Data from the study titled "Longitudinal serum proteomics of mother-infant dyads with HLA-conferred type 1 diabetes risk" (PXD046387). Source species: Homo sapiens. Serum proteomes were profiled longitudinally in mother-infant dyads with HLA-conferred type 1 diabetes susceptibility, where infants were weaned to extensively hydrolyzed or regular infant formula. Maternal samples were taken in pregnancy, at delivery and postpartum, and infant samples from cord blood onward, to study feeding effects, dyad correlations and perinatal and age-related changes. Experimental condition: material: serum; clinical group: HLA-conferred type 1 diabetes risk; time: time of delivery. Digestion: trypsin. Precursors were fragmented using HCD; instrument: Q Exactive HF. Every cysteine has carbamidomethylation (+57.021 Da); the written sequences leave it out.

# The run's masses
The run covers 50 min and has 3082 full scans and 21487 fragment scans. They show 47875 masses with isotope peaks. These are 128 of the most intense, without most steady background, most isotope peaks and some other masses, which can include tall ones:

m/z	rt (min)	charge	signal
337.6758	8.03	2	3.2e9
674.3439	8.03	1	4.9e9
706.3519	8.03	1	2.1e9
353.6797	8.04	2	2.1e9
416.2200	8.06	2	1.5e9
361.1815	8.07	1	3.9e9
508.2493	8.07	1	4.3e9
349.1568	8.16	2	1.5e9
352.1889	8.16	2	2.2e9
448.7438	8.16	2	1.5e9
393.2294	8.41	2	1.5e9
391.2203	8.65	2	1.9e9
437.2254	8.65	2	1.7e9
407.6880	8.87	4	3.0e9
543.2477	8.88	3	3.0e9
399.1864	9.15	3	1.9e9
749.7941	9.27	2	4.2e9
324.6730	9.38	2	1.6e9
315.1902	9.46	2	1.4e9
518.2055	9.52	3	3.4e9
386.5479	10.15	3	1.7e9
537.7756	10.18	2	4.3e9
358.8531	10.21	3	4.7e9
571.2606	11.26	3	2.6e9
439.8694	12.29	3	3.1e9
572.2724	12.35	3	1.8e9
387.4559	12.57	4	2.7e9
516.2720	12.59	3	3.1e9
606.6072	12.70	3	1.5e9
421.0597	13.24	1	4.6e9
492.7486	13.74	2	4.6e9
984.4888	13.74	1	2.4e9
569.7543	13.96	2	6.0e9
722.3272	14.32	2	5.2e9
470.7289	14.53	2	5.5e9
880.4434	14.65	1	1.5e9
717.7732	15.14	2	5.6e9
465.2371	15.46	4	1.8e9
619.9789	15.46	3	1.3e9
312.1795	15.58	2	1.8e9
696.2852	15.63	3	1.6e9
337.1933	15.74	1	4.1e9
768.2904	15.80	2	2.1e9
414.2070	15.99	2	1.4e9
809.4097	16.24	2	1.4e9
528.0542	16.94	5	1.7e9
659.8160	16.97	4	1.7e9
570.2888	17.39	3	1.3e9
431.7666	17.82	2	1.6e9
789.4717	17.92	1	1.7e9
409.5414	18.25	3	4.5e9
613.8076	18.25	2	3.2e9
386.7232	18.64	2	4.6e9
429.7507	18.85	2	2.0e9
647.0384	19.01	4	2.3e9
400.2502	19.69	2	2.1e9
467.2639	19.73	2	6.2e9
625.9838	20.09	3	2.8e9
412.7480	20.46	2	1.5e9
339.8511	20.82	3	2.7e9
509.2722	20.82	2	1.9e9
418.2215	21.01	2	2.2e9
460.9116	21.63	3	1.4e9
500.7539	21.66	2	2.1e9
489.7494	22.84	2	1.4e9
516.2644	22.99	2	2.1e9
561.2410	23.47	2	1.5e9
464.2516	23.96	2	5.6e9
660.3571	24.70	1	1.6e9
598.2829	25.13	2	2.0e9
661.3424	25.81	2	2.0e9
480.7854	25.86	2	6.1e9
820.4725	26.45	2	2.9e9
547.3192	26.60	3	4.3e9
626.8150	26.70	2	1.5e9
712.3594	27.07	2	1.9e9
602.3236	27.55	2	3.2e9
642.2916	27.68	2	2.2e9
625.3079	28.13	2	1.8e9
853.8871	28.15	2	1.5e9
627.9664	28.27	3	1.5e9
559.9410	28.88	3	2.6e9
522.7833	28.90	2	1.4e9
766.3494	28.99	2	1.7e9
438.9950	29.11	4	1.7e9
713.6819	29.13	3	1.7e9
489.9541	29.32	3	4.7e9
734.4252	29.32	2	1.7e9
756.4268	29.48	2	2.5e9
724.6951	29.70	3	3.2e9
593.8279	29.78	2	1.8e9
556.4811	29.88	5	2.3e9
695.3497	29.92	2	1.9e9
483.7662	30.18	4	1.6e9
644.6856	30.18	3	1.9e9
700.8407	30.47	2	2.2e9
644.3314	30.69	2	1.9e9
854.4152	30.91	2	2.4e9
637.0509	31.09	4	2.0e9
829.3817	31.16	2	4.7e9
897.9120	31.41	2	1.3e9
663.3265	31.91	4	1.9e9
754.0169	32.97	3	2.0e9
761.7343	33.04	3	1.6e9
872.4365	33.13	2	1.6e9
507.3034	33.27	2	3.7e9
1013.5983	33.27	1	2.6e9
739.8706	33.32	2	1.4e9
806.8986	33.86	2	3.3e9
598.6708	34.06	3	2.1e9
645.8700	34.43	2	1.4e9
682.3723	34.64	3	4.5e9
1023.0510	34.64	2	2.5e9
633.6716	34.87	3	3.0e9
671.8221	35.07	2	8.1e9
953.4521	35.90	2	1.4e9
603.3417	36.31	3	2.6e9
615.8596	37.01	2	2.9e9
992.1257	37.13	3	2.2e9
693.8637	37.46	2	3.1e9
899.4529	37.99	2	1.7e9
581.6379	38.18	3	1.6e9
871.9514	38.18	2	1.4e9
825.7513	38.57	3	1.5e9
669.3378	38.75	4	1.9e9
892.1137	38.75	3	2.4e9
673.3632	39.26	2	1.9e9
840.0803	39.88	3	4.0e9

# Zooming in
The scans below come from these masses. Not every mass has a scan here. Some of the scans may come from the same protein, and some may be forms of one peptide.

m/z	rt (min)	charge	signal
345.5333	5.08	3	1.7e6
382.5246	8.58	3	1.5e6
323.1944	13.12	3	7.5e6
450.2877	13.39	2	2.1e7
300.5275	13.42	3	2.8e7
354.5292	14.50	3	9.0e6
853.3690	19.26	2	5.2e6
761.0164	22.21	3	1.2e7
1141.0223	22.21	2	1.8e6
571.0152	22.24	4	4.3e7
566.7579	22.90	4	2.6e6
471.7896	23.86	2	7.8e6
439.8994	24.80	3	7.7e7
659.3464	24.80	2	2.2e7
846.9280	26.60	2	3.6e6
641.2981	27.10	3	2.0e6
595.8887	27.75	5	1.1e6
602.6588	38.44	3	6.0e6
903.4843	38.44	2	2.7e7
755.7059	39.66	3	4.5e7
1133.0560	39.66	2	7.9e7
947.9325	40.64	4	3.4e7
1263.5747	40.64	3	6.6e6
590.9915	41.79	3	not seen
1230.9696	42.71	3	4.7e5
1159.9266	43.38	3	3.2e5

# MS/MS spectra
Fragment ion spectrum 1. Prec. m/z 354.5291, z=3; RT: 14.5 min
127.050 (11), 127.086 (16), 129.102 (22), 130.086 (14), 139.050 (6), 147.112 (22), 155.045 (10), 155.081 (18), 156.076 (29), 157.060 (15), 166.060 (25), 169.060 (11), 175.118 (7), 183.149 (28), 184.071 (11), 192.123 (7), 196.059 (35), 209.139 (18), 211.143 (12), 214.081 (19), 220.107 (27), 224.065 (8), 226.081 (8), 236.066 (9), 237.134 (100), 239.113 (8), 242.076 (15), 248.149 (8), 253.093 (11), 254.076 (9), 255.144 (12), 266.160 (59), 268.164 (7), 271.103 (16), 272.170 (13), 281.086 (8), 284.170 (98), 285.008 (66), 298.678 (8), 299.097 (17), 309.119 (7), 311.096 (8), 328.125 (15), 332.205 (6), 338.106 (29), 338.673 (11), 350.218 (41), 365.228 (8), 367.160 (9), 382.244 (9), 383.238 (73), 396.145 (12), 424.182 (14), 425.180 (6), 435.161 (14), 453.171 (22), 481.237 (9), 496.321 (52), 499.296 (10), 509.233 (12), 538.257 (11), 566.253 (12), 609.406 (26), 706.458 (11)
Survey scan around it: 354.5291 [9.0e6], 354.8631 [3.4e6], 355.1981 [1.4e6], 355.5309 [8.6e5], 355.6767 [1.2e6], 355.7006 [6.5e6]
Peak identities:
ion	m/z
y1 +K	147.112
y2 +H	284.170
y3 +V	383.238
y3++	192.123
y4 +I	496.321
y5 +L	609.406
y6 +P	706.458
y7++ +G	382.244
b2 +GD(-18.01)	155.045
b3 +S	242.076
b4 +G	299.097
b6 +GP	453.171
b7 +L	566.253
y1-H2O	129.102
y1-NH3	130.086
y2-H2O	266.160
y3-H2O	365.228
b3-H2O	224.065
b4-H2O	281.086
b5-H2O	338.106
b6-H2O	435.161
a2	127.050
a3	214.081
a4	271.103
a7	538.257
internal-GPL	268.164
internal-IVH	350.218
Putative IDs: {"GD(-18.01)SGGPLIVHK": "likely, 80%", "GDS(-18.01)GGPLIVHK": "unlikely, 10%"}
Localization is not certain.
From: Complement factor B (CFB, P00751)

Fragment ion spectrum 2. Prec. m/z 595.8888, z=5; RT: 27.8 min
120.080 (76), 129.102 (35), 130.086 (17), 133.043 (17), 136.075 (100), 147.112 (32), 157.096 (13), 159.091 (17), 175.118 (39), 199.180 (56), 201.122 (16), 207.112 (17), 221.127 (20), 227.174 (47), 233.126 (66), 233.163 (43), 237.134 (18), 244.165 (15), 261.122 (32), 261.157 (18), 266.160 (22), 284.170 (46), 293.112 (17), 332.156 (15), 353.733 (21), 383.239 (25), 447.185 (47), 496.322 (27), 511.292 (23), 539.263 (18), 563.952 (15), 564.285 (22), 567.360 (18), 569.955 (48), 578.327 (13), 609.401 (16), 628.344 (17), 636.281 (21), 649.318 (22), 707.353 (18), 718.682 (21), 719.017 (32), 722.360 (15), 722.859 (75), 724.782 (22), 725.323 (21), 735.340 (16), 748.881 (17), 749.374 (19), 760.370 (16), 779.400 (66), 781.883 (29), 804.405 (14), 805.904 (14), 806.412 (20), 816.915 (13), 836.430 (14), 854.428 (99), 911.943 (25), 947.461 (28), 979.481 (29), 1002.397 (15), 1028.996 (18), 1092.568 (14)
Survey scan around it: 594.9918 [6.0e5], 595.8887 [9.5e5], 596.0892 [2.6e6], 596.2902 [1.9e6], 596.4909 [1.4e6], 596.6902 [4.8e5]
Peak identities:
ion	m/z
y1 +K	147.112
y2 +H	284.170
y3 +V	383.239
y4 +I	496.322
y5 +L	609.401
y6++ +P	353.733
y14++	748.881
y15++ +N	805.904
y16++ +P	854.428
y16+++	569.955
y17++ +D	911.943
y18++ +A	947.461
y19++ +Y	1028.996
y20+++ +P	718.682
b2 +FL	261.157
b6	636.281
b7 +V	735.340
y1-H2O	129.102
y1-NH3	130.086
y2-H2O	266.160
a2	233.163
a7	707.353
internal-GV	157.096
internal-LI-CO	199.180
internal-LI	227.174
internal-PY-CO	233.126
internal-VH	237.134
internal-PY	261.122
internal-PYAD	447.185
imm. F	120.080
imm. C(cam)	133.043
imm. Y	136.075
y20+++ iso1	719.017
y15++ iso1	806.412
Putative IDs: {"FLCTGGVSPYADPNTCRGDSGGPLIVHK": "confident, 99%"}
From: Complement factor B (CFB, P00751)

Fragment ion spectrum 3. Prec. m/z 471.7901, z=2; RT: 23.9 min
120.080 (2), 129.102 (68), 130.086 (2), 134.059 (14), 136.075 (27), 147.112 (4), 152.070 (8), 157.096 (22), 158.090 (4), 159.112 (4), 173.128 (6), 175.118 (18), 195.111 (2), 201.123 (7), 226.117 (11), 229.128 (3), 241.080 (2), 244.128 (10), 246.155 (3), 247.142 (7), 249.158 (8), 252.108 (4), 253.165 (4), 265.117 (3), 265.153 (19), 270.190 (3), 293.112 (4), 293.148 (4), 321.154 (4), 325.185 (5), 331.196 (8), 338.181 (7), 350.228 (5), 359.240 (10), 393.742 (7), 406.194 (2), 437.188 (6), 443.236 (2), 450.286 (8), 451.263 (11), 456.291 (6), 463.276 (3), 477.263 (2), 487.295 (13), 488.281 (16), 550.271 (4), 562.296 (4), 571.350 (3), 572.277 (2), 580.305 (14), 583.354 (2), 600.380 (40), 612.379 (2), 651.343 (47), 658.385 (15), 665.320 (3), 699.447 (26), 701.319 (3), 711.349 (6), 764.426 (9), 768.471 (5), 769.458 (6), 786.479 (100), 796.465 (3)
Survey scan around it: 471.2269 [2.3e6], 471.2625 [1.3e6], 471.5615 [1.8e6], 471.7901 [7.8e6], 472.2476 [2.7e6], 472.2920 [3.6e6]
Peak identities:
ion	m/z
y1 +K	147.112
y3 +PS	331.196
y4 +R	487.295
y5 +I	600.380
y6 +V	699.447
y6++	350.228
y7 +S	786.479
y7++	393.742
b1 +(+43.01)-I	157.096
b2 +S	244.128
b5 +VIR	612.379
b7 +PS	796.465
y1-NH3	130.086
y5-NH3	583.354
y7-H2O	768.471
y7-NH3	769.458
b2-H2O	226.117
b3-H2O	325.185
a1	129.102
parent-NH3++	463.276
internal-IR	270.190
internal-SVIR	456.291
Putative IDs: {"(+43.01)-ISVIRPSK": "probable, 85%"}
From: Complement factor B (CFB, P00751)

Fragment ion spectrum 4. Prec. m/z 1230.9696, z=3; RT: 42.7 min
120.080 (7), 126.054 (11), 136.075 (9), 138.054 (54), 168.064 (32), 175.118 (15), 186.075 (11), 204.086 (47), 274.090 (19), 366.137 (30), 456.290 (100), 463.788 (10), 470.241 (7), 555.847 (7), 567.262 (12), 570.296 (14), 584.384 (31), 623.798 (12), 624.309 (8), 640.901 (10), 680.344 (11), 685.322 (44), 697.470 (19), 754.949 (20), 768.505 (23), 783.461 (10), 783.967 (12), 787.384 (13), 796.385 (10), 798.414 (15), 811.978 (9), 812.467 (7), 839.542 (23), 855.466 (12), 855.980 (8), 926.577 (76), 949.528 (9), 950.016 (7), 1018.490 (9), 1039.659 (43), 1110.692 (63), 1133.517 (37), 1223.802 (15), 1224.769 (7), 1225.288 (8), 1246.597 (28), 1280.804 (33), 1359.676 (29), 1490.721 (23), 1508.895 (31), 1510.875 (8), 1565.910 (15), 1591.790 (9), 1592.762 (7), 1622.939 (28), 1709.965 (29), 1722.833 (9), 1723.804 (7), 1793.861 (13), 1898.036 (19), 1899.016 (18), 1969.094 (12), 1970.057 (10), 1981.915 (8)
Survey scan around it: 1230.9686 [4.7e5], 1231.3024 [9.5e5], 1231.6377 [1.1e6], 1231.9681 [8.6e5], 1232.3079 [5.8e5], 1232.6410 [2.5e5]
Peak identities:
ion	m/z
y1 +R	175.118
y4 +PAL	456.290
y5 +K	584.384
y6 +L	697.470
y7 +A	768.505
y8 +A	839.542
y9 +S	926.577
y9++	463.788
y10 +I	1039.659
y11 +A	1110.692
y11++	555.847
y13 +GL	1280.804
y13++	640.901
y15 +PM	1508.895
y15++	754.949
y16 +G	1565.910
y16++	783.461
y17 +G	1622.939
y17++	811.978
y18 +S	1709.965
y20 +GM	1898.036
y20++	949.528
y21 +A	1969.094
b6	570.296
b7 +D	685.322
b8 +L	798.414
b10 +GY	1018.490
b11 +D	1133.517
b11++	567.262
b12 +L	1246.597
b12++	623.798
b13 +L	1359.676
b13++	680.344
b14 +M	1490.721
b15 +T	1591.790
b15++	796.385
b16 +M	1722.833
b17 +A	1793.861
b19 +GM	1981.915
b15-H2O++	787.384
parent-NH3+++	1225.288
internal-PMGLA	470.241
imm. Y	136.075
y16++ iso1	783.967
Putative IDs: {"GRDGAIDLGYDLLMTMAGMSGGPMGLAISAALKPALR": "confident, 99%"}
From: Apolipoprotein F (APOF, Q13790)

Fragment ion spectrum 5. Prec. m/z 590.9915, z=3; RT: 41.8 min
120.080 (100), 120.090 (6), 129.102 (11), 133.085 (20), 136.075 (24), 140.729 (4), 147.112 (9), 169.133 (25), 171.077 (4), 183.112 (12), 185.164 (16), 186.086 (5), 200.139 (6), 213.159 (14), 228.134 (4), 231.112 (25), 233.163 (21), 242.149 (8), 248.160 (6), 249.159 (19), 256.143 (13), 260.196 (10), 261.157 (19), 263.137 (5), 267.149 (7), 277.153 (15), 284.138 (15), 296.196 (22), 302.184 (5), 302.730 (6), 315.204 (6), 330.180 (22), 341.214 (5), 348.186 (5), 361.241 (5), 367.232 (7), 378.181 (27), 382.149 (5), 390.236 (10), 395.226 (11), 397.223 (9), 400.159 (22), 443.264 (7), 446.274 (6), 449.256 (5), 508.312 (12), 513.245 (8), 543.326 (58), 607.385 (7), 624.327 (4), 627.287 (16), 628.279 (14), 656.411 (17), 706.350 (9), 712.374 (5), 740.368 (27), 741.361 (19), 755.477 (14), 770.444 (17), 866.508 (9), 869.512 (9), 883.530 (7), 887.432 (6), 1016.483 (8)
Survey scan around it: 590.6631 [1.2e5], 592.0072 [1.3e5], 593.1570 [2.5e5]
Peak identities:
ion	m/z
y1 +K	147.112
y2 +L	260.196
y3 +W	446.274
y4 +P	543.326
y5 +L	656.411
y6 +V	755.477
b3 +DFH	400.159
b4 +I	513.245
b5 +N	627.287
b6 +L	740.368
b7 +F	887.432
b8 +Q(+0.98)	1016.483
y1-H2O	129.102
b3-H2O	382.149
a6	712.374
internal-LPW	397.223
imm. F	120.080
Putative IDs: {"DFHINLFQ(+0.98)VLPWLK": "possible, 55%", "DFHIN(+0.98)LFQVLPWLK": "unlikely, 35%"}
Localization is not certain.
From: Complement factor B (CFB, P00751)

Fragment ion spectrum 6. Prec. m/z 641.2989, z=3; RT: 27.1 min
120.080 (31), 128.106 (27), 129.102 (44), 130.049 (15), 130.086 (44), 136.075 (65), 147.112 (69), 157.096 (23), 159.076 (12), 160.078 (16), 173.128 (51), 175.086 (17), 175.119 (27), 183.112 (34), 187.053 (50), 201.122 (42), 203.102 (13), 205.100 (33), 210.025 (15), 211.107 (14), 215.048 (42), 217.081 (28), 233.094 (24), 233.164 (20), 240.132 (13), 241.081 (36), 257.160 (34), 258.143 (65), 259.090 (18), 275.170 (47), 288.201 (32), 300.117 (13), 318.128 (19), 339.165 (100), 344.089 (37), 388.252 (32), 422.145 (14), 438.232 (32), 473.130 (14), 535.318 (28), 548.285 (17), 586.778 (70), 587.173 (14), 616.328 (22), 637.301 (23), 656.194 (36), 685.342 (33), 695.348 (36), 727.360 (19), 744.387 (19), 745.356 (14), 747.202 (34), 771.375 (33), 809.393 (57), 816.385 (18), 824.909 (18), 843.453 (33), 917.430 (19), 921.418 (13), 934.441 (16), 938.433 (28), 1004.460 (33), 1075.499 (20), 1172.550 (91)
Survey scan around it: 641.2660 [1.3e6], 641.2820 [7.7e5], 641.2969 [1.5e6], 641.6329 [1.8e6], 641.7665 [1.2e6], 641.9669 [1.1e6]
Peak identities: no assignments
Putative IDs: no peptide assigned

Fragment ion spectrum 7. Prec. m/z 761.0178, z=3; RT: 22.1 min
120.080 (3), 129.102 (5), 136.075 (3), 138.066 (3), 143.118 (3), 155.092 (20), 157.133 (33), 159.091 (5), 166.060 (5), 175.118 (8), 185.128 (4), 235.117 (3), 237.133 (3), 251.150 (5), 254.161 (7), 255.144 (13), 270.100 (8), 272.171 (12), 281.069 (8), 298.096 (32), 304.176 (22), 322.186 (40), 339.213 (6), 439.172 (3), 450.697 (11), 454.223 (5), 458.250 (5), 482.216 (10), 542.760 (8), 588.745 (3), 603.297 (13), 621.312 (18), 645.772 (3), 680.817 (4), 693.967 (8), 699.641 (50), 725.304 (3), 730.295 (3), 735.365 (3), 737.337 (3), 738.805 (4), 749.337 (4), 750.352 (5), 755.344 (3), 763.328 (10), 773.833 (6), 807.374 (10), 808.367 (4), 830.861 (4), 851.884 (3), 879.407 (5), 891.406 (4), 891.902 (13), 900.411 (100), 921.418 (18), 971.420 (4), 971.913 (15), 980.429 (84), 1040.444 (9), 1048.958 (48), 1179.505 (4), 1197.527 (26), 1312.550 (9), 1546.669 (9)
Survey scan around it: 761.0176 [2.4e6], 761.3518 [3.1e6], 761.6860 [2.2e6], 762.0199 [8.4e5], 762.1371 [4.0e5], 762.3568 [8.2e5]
Peak identities:
ion	m/z
y1 +R	175.118
y2 +P	272.171
y3 +W	458.250
y4 +Y	621.312
y5 +E	750.352
y6 +G	807.374
y7 +N	921.418
y9 +FE	1197.527
y10 +D	1312.550
y11++ +H	725.304
y12 +P	1546.669
y12++	773.833
y13++ +R	851.884
y14++ +P	900.411
y15++ +C	980.429
y16++ +H	1048.958
y16+++	699.641
y17+++ +I	737.337
b2 +AI	185.128
b3 +H	322.186
b4 +C	482.216
b6 +PR	735.365
b9++ +PHD	542.760
b11++ +FE	680.817
b14++ +NGE	830.861
y2-H2O	254.161
y2-NH3	255.144
y4-H2O	603.297
y9-H2O	1179.505
y14-H2O++	891.406
y14-NH3++	891.902
y15-H2O++	971.420
y15-NH3++	971.913
y16-NH3++	1040.444
b3-H2O	304.176
a2	157.133
a4	454.223
parent-NH3+++	755.344
internal-PH	235.117
internal-IH	251.150
internal-HC-CO	270.100
internal-HC	298.096
imm. F	120.080
imm. Y	136.075
imm. W	159.091
Putative IDs: {"AIHCPRPHDFENGEYWPR": "confident, 99%"}
From: Complement factor B (CFB, P00751)

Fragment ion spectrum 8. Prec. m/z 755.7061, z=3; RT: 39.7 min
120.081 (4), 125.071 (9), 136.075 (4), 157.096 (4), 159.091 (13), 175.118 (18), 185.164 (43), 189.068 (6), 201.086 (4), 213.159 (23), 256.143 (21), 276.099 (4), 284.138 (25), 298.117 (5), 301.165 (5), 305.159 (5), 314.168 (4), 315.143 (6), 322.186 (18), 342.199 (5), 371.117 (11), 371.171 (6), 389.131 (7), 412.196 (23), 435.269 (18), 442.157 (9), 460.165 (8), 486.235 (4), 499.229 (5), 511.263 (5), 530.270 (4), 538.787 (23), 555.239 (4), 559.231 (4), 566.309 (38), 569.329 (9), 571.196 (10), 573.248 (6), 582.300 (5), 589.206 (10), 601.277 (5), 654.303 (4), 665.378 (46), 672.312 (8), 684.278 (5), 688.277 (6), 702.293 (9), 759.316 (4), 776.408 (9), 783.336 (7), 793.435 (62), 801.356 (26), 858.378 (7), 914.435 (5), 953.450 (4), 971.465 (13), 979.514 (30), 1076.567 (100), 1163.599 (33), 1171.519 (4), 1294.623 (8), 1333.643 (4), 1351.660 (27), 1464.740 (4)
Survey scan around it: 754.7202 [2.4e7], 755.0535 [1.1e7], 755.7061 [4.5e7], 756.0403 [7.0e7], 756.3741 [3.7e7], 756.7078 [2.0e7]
Peak identities:
ion	m/z
y1 +R	175.118
y2 +F	322.186
y3 +L	435.269
y4 +M	566.309
y5 +V	665.378
y6 +Q	793.435
y7 +W	979.514
y8 +P	1076.567
y8++	538.787
y9 +S	1163.599
y9++	582.300
y11 +GM	1351.660
y12 +I	1464.740
b2 +IV	213.159
b3 +E	342.199
b6 +GSD	601.277
b7 +A	672.312
b8 +E	801.356
b9 +I	914.435
b10 +G	971.465
y2-NH3	305.159
y6-NH3	776.408
y8-NH3++	530.270
y11-H2O	1333.643
b7-H2O	654.303
b10-H2O	953.450
b12-H2O	1171.519
a2	185.164
internal-GM	189.068
internal-AE	201.086
internal-PW-CO	256.143
internal-GMS	276.099
internal-PW	284.138
internal-AEI	314.168
internal-WQ	315.143
internal-SPW	371.171
internal-EGSD	389.131
internal-PWQ	412.196
internal-SPWQ	499.229
internal-PWQV	511.263
imm. F	120.081
imm. W	159.091
Putative IDs: {"IVEGSDAEIGMSPWQVMLFR": "confident, 99%"}
From: Prothrombin (F2, P00734)

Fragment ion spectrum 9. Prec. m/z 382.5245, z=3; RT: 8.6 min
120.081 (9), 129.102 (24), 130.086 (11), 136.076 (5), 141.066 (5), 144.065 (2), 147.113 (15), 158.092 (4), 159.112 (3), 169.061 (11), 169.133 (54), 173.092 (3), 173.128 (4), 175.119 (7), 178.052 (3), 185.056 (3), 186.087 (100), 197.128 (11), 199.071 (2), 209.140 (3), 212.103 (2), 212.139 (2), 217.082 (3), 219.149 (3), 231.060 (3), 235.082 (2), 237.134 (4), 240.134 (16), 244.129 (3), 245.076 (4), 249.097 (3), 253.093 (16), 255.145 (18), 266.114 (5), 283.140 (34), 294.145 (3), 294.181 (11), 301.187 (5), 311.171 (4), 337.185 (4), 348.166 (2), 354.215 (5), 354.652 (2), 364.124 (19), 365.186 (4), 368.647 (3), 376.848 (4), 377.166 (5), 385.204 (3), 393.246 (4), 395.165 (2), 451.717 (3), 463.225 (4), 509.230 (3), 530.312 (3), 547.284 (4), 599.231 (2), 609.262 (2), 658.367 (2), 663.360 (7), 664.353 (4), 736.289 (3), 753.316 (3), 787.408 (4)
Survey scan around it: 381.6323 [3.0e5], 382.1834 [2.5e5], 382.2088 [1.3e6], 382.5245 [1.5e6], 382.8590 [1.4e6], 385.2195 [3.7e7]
Peak identities:
ion	m/z
y1 +K	147.113
y2 +F	294.181
y3 +V	393.246
y3++	197.128
y4 +H	530.312
y5 +Q	658.367
y6 +E	787.408
y7++ +N(+0.98)	451.717
y8++ +D	509.230
b2 +KD	244.129
b6	753.316
y1-H2O	129.102
y1-NH3	130.086
y6-H2O++	385.204
b5-NH3	599.231
b6-NH3	736.289
b6-NH3++	368.647
parent-NH3+++	376.848
imm. F	120.081
Putative IDs: {"KDN(+0.98)EQHVFK": "confident, 98%"}
From: Complement factor B (CFB, P00751)

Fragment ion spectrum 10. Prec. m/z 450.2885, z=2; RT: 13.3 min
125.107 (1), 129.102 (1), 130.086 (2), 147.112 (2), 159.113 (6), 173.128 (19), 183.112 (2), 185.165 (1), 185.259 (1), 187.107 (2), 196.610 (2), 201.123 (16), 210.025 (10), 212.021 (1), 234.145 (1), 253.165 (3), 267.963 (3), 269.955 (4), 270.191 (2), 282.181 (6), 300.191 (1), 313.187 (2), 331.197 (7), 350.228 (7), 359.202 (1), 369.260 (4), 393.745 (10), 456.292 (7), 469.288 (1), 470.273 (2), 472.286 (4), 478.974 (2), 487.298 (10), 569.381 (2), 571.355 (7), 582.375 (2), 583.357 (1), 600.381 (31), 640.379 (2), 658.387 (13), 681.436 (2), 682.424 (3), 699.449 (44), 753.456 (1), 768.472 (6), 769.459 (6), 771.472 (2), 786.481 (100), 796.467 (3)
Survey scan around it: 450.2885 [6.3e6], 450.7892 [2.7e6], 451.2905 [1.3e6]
Against scan 3, the neutral mass is about 43.00 Da lighter. The peaks in common include scan 3's y1, y3, y4, y5, y6, y6++, y7 and y7++. Moved by the same mass: scan 3's b2 to 201.123, b5 to 569.381, b7 to 753.456.
Peak identities:
ion	m/z
y1 +K	147.112
y2 +S	234.145
y3 +P	331.197
y4 +R	487.298
y5 +I	600.381
y6 +V	699.449
y6++	350.228
y7 +S	786.481
y7++	393.745
b2 +IS	201.123
b3 +V	300.191
b5 +IR	569.381
b7 +PS	753.456
y1-H2O	129.102
y1-NH3	130.086
y3-H2O	313.187
y4-H2O	469.288
y4-NH3	470.273
y5-H2O	582.375
y5-NH3	583.357
y6-H2O	681.436
y6-NH3	682.424
y7-H2O	768.472
y7-NH3	769.459
b2-H2O	183.112
b3-H2O	282.181
a2	173.128
internal-SV-CO	159.113
internal-SV	187.107
internal-IR	270.191
internal-VIR	369.260
internal-SVIR	456.292
Putative IDs: {"ISVIRPSK": "confident, 99%"}
From: Complement factor B (CFB, P00751)

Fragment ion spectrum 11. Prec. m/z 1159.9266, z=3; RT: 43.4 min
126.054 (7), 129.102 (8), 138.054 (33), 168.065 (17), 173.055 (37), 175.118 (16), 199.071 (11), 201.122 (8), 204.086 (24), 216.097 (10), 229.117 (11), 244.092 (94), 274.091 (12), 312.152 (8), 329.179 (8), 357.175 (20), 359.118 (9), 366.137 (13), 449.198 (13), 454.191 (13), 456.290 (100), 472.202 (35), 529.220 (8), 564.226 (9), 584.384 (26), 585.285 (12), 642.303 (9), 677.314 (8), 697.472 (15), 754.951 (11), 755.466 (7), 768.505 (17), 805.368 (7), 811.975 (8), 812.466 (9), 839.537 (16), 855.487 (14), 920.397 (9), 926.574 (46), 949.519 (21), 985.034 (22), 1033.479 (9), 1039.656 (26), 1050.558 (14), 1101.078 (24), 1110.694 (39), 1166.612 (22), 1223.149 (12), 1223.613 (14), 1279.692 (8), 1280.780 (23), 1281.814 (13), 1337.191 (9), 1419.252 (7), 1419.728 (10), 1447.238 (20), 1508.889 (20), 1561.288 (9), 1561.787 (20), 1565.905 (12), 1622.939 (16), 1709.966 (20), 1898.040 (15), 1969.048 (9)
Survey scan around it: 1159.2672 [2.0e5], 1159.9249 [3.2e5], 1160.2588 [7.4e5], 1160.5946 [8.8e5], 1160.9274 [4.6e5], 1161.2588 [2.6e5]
Against scan 4, the neutral mass is about 213.13 Da lighter. Shared peaks include scan 4's y15, y15++, y16, y17, y17++, y18, y20 and y20++. Shifted by that mass: scan 4's b6 to 357.175 (b4 here), b7 to 472.202 (b5 here), b8 to 585.285 (b6 here), b10 to 805.368 (b8 here), b11 to 920.397 (b9 here).
Peak identities:
ion	m/z
y1 +R	175.118
y4 +PAL	456.290
y5 +K	584.384
y6 +L	697.472
y7 +A	768.505
y8 +A	839.537
y9 +S	926.574
y10 +I	1039.656
y11 +A	1110.694
y15	1508.889
y15++	754.951
y16 +G	1565.905
y17 +G	1622.939
y17++	811.975
y18 +S	1709.966
y18++	855.487
y20 +GM	1898.040
y20++	949.519
y21 +A	1969.048
y21++	985.034
y22++ +M	1050.558
y23++ +T	1101.078
y25++ +LM	1223.149
y26++ +L	1279.692
y27++ +D	1337.191
y29++ +GY	1447.238
y31++ +DL	1561.288
b2 +DG	173.055
b3 +A	244.092
b4 +I	357.175
b5 +D	472.202
b6 +L	585.285
b7 +G	642.303
b8 +Y	805.368
b9 +D	920.397
b10 +L	1033.479
b5-H2O	454.191
a3	216.097
a4	329.179
internal-IS	201.122
internal-ID	229.117
internal-DLGY	449.198
y31++ iso1	1561.787
Putative IDs: {"DGAIDLGYDLLMTMAGMSGGPMGLAISAALKPALR": "confident, 99%"}
From: Apolipoprotein F (APOF, Q13790)

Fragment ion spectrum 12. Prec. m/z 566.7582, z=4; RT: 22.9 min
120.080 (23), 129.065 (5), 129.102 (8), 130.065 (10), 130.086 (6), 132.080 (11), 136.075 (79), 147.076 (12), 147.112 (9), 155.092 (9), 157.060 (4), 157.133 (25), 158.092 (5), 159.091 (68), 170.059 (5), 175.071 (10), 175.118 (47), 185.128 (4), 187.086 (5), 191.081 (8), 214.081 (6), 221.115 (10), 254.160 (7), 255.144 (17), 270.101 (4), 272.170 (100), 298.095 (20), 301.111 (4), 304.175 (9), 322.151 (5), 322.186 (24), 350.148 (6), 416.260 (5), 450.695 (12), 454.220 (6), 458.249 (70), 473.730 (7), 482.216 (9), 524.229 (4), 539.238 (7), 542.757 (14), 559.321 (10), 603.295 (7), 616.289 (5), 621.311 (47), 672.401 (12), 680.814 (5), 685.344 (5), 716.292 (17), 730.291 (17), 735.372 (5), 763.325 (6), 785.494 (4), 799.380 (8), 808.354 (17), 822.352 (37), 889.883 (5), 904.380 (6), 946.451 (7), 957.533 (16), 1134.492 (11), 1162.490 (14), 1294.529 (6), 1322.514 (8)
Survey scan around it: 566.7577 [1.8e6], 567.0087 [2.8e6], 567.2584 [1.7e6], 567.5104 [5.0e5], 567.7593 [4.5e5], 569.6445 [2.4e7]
Compared with scan 7, this peptide measures about 17.03 Da lighter. Recurring here: scan 7's b4, b6, b9++, b11++, y1, y2, y3 and y4. Shifted by that mass, divided by the ion's charge: that scan's b14++ to 822.352.
Peak identities:
ion	m/z
y1 +R	175.118
y2 +P	272.170
y3 +W	458.249
y4 +Y	621.311
b2 +AI	185.128
b3 +H	322.186
b4 +C	482.216
b6 +PR	735.372
b9++ +PHD	542.757
b10++ +F	616.289
b11++ +E	680.814
b14++ +N(-17.03)GE	822.352
y1-NH3	158.092
y2-H2O	254.160
y2-NH3	255.144
y3-NH3++	221.115
y9-H2O	1162.490
b3-H2O	304.175
a2	157.133
a4	454.220
internal-HC-CO	270.101
internal-HC	298.095
internal-YW-CO	322.151
internal-YW	350.148
internal-PRPHD	603.295
imm. F	120.080
imm. Y	136.075
imm. W	159.091
Putative IDs: {"AIHCPRPHDFEN(-17.03)GEYWPR": "likely, 70%"}
From: Complement factor B (CFB, P00751), if the peptide is right

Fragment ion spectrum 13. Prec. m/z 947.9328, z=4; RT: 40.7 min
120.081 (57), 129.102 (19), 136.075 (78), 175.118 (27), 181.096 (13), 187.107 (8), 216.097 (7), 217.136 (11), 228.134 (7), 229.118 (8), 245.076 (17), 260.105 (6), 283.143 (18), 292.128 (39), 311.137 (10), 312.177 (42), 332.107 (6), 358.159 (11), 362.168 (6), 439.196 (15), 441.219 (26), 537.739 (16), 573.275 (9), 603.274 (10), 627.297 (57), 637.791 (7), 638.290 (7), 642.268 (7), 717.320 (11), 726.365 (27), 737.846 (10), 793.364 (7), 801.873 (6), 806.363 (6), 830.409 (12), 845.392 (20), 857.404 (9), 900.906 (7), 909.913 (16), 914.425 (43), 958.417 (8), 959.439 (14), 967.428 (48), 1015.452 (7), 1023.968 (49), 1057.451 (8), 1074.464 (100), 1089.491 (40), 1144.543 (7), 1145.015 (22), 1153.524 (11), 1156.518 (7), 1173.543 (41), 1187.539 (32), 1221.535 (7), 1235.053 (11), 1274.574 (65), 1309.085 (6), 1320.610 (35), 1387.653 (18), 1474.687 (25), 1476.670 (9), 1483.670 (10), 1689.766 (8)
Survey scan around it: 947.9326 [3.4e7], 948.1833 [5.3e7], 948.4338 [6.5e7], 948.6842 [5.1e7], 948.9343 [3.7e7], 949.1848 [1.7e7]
Peak identities:
ion	m/z
y1 +R	175.118
y2 +H	312.177
y3 +E	441.219
y4 +W	627.297
y5 +V	726.365
y6 +M	857.404
y7 +G	914.425
y9 +LC	1187.539
y10 +S	1274.574
y10++	637.791
y11 +L	1387.653
y12 +S	1474.687
y12++	737.846
y13++ +Q	801.873
y14 +S	1689.766
y14++	845.392
y15++ +E	909.913
y16++ +D	967.428
y17++ +I	1023.968
y18++ +M	1089.491
y19++ +Q	1153.524
y20++ +Y	1235.053
b5	603.274
b6 +N	717.320
b7 +L	830.409
b8 +E	959.439
b9 +D	1074.464
b9++	537.739
b10 +V	1173.543
b11 +F	1320.610
b12 +Y	1483.670
b13++ +Q	806.363
y13-NH3++	793.364
y15-H2O++	900.906
y16-H2O++	958.417
y17-NH3++	1015.452
y19-NH3++	1145.015
b9-NH3	1057.451
b10-NH3	1156.518
internal-SQ	216.097
internal-NL	228.134
internal-ID	229.118
internal-ED	245.076
internal-QM	260.105
internal-FY-CO	283.143
internal-YQ	292.128
internal-FY	311.137
internal-DES	332.107
internal-LED	358.159
internal-DVF	362.168
internal-FYQ	439.196
imm. F	120.081
imm. Y	136.075
y10++ iso1	638.290
Putative IDs: {"VKDMENLEDVFYQMIDESQSLSLCGMVWEHR": "confident, 98%"}
From: Complement factor B (CFB, P00751)

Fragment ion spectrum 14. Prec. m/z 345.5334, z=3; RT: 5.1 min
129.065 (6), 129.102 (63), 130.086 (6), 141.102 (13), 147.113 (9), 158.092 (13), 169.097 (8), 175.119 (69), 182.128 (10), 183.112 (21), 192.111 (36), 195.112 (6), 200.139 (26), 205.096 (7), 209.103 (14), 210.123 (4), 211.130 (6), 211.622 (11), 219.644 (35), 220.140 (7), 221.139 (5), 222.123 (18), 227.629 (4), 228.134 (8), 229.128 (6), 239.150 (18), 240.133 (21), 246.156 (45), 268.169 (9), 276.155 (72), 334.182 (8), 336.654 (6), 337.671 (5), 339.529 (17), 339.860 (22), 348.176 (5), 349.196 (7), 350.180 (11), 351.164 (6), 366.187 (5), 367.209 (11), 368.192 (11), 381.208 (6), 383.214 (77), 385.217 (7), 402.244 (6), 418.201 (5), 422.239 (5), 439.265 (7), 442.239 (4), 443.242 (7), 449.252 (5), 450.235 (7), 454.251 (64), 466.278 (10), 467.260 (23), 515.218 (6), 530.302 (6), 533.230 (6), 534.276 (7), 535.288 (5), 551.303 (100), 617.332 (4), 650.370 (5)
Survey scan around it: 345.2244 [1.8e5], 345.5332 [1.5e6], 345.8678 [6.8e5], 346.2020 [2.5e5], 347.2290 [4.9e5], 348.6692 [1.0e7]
Peak identities:
ion	m/z
y1 +R	175.119
y2 +A	246.156
y3 +H	383.214
y3++	192.111
y4 +A	454.251
y4++	227.629
y5 +P	551.303
y5++	276.155
y6 +V	650.370
b3 +QKQ	385.217
y1-NH3	158.092
y2-NH3	229.128
y3-NH3	366.187
y5-NH3	534.276
y7-NH3++	381.208
b2-H2O	239.150
b2-NH3	240.133
b3-H2O	367.209
b3-NH3	368.192
b4-H2O	466.278
b4-NH3	467.260
parent-H2O+++	339.529
parent-NH3+++	339.860
internal-PA-CO	141.102
internal-PA	169.097
internal-QV-CO	200.139
internal-AH	209.103
internal-QV	228.134
Putative IDs: {"QKQVPAHAR": "confident, 99%"}
From: Complement factor B (CFB, P00751)

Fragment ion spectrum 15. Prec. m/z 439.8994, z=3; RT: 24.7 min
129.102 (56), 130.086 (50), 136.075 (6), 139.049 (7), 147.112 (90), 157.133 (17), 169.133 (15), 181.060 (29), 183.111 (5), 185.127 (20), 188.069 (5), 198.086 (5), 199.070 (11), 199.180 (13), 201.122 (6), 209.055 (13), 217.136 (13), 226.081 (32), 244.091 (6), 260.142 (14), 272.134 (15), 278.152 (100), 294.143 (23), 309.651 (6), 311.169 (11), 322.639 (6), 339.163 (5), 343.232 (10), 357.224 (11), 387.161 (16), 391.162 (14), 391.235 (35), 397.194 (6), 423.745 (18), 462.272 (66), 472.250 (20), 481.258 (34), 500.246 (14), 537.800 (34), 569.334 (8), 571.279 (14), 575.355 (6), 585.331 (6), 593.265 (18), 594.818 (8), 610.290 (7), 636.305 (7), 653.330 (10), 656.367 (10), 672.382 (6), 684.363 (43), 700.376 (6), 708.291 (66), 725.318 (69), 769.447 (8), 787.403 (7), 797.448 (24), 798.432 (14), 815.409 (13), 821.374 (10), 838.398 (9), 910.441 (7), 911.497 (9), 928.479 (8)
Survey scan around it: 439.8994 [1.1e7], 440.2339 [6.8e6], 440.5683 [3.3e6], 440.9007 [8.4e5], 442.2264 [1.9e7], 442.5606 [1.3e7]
Peak identities:
ion	m/z
y1 +K	147.112
y2 +M	278.152
y3 +L	391.235
y4 +A	462.272
y5 +I	575.355
y7++ +RD	423.745
y8++ +D	481.258
y9++ +L	537.800
y10++ +N	594.818
b2 +EN	244.091
y1-H2O	129.102
y1-NH3	130.086
y2-H2O	260.142
y8-H2O++	472.250
b2-H2O	226.081
b3-H2O	339.163
b5-H2O	610.290
b6-H2O	725.318
b7-H2O	838.398
internal-IA-CO	157.133
internal-IA	185.127
internal-DR	272.134
internal-DRD	387.161
internal-LDRD	500.246
Putative IDs: {"ENLDRDIALMK": "confident, 99%"}
From: Prothrombin (F2, P00734)

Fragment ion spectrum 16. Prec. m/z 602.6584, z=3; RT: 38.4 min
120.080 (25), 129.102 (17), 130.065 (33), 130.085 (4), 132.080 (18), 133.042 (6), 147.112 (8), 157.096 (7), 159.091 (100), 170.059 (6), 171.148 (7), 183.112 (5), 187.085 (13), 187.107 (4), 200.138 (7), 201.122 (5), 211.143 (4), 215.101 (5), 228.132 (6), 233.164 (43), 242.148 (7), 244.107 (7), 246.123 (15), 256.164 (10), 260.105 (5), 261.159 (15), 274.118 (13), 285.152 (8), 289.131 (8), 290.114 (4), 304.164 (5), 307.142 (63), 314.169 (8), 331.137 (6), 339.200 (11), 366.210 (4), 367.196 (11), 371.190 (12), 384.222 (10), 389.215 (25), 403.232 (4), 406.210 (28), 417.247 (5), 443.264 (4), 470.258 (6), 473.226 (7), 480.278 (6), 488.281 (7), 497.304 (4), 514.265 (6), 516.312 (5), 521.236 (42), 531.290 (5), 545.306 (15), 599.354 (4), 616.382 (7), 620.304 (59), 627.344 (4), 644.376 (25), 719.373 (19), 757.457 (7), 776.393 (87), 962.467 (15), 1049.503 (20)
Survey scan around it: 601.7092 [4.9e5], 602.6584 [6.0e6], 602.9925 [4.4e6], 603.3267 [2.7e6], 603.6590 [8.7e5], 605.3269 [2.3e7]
Peak identities:
ion	m/z
y1 +K	147.112
y2 +C	307.142
y3 +V	406.210
y4 +D	521.236
y5 +V	620.304
y6 +V	719.373
y7 +G	776.393
y8 +W	962.467
y9 +S	1049.503
b2 +FI	261.159
b3 +Q	389.215
b4 +V	488.281
b5 +G	545.306
b6 +V	644.376
b7 +I	757.457
y1-H2O	129.102
y1-NH3	130.085
y2-H2O	289.131
y2-NH3	290.114
y8-NH3++	473.226
b6-NH3	627.344
a2	233.164
a6	616.382
internal-VG	157.096
internal-IS-H2O	183.112
internal-VD-CO	187.107
internal-QV-CO	200.138
internal-IS	201.122
internal-VD	215.101
internal-QV	228.132
internal-IQ	242.148
internal-WG	244.107
internal-SW-CO	246.123
internal-VGV	256.164
internal-VC	260.105
internal-SW	274.118
internal-QVG	285.152
internal-VVD	314.169
internal-SWG	331.137
internal-GVVD	371.190
internal-QVGV	384.222
imm. F	120.080
imm. C(cam)	133.042
imm. W	159.091
Putative IDs: {"FIQVGVISWGVVDVCK": "confident, 99%"}
From: Complement factor B (CFB, P00751)

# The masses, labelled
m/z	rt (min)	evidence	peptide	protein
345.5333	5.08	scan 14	QKQVPAHAR	CFB
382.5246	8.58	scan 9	KDN(+0.98)EQHVFK	CFB
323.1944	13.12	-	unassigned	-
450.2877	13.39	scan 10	ISVIRPSK	CFB
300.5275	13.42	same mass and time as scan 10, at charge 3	ISVIRPSK	CFB
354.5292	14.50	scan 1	GD(-18.01)SGGPLIVHK (site uncertain)	CFB
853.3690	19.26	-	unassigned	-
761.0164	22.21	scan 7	AIHCPRPHDFENGEYWPR	CFB
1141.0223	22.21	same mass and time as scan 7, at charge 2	AIHCPRPHDFENGEYWPR	CFB
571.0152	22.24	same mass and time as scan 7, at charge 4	AIHCPRPHDFENGEYWPR	CFB
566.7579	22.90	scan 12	AIHCPRPHDFEN(-17.03)GEYWPR (uncertain)	CFB, if the peptide is right
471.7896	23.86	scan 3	(+43.01)-ISVIRPSK	CFB
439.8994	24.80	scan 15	ENLDRDIALMK	F2
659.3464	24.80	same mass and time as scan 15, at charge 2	ENLDRDIALMK	F2
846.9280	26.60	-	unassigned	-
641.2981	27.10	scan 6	unassigned	-
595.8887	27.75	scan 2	FLCTGGVSPYADPNTCRGDSGGPLIVHK	CFB
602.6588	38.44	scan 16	FIQVGVISWGVVDVCK	CFB
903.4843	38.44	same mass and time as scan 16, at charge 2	FIQVGVISWGVVDVCK	CFB
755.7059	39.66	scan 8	IVEGSDAEIGMSPWQVMLFR	F2
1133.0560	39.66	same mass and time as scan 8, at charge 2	IVEGSDAEIGMSPWQVMLFR	F2
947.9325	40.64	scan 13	VKDMENLEDVFYQMIDESQSLSLCGMVWEHR	CFB
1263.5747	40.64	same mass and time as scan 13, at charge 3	VKDMENLEDVFYQMIDESQSLSLCGMVWEHR	CFB
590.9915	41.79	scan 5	DFHINLFQ(+0.98)VLPWLK (site uncertain)	CFB
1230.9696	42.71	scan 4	GRDGAIDLGYDLLMTMAGMSGGPMGLAISAALKPALR	APOF
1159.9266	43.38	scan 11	DGAIDLGYDLLMTMAGMSGGPMGLAISAALKPALR	APOF

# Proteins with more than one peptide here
- Scans 1, 2, 3, 5, 7, 9, 10, 13, 14 and 16: 9 peptides of Complement factor B (CFB, P00751). These scans cover residues 100-117, 446-485, 499-506, 680-707, 711-726 and 731-753 of its 764 residues. Scan 12 may belong here too.
- Scans 4 and 11: 2 peptides of Apolipoprotein F (APOF, Q13790). These scans cover residues 214-250 of its 326 residues.
- Scans 8 and 15: 2 peptides of Prothrombin (F2, P00734). These scans cover residues 364-383 and 457-467 of its 622 residues.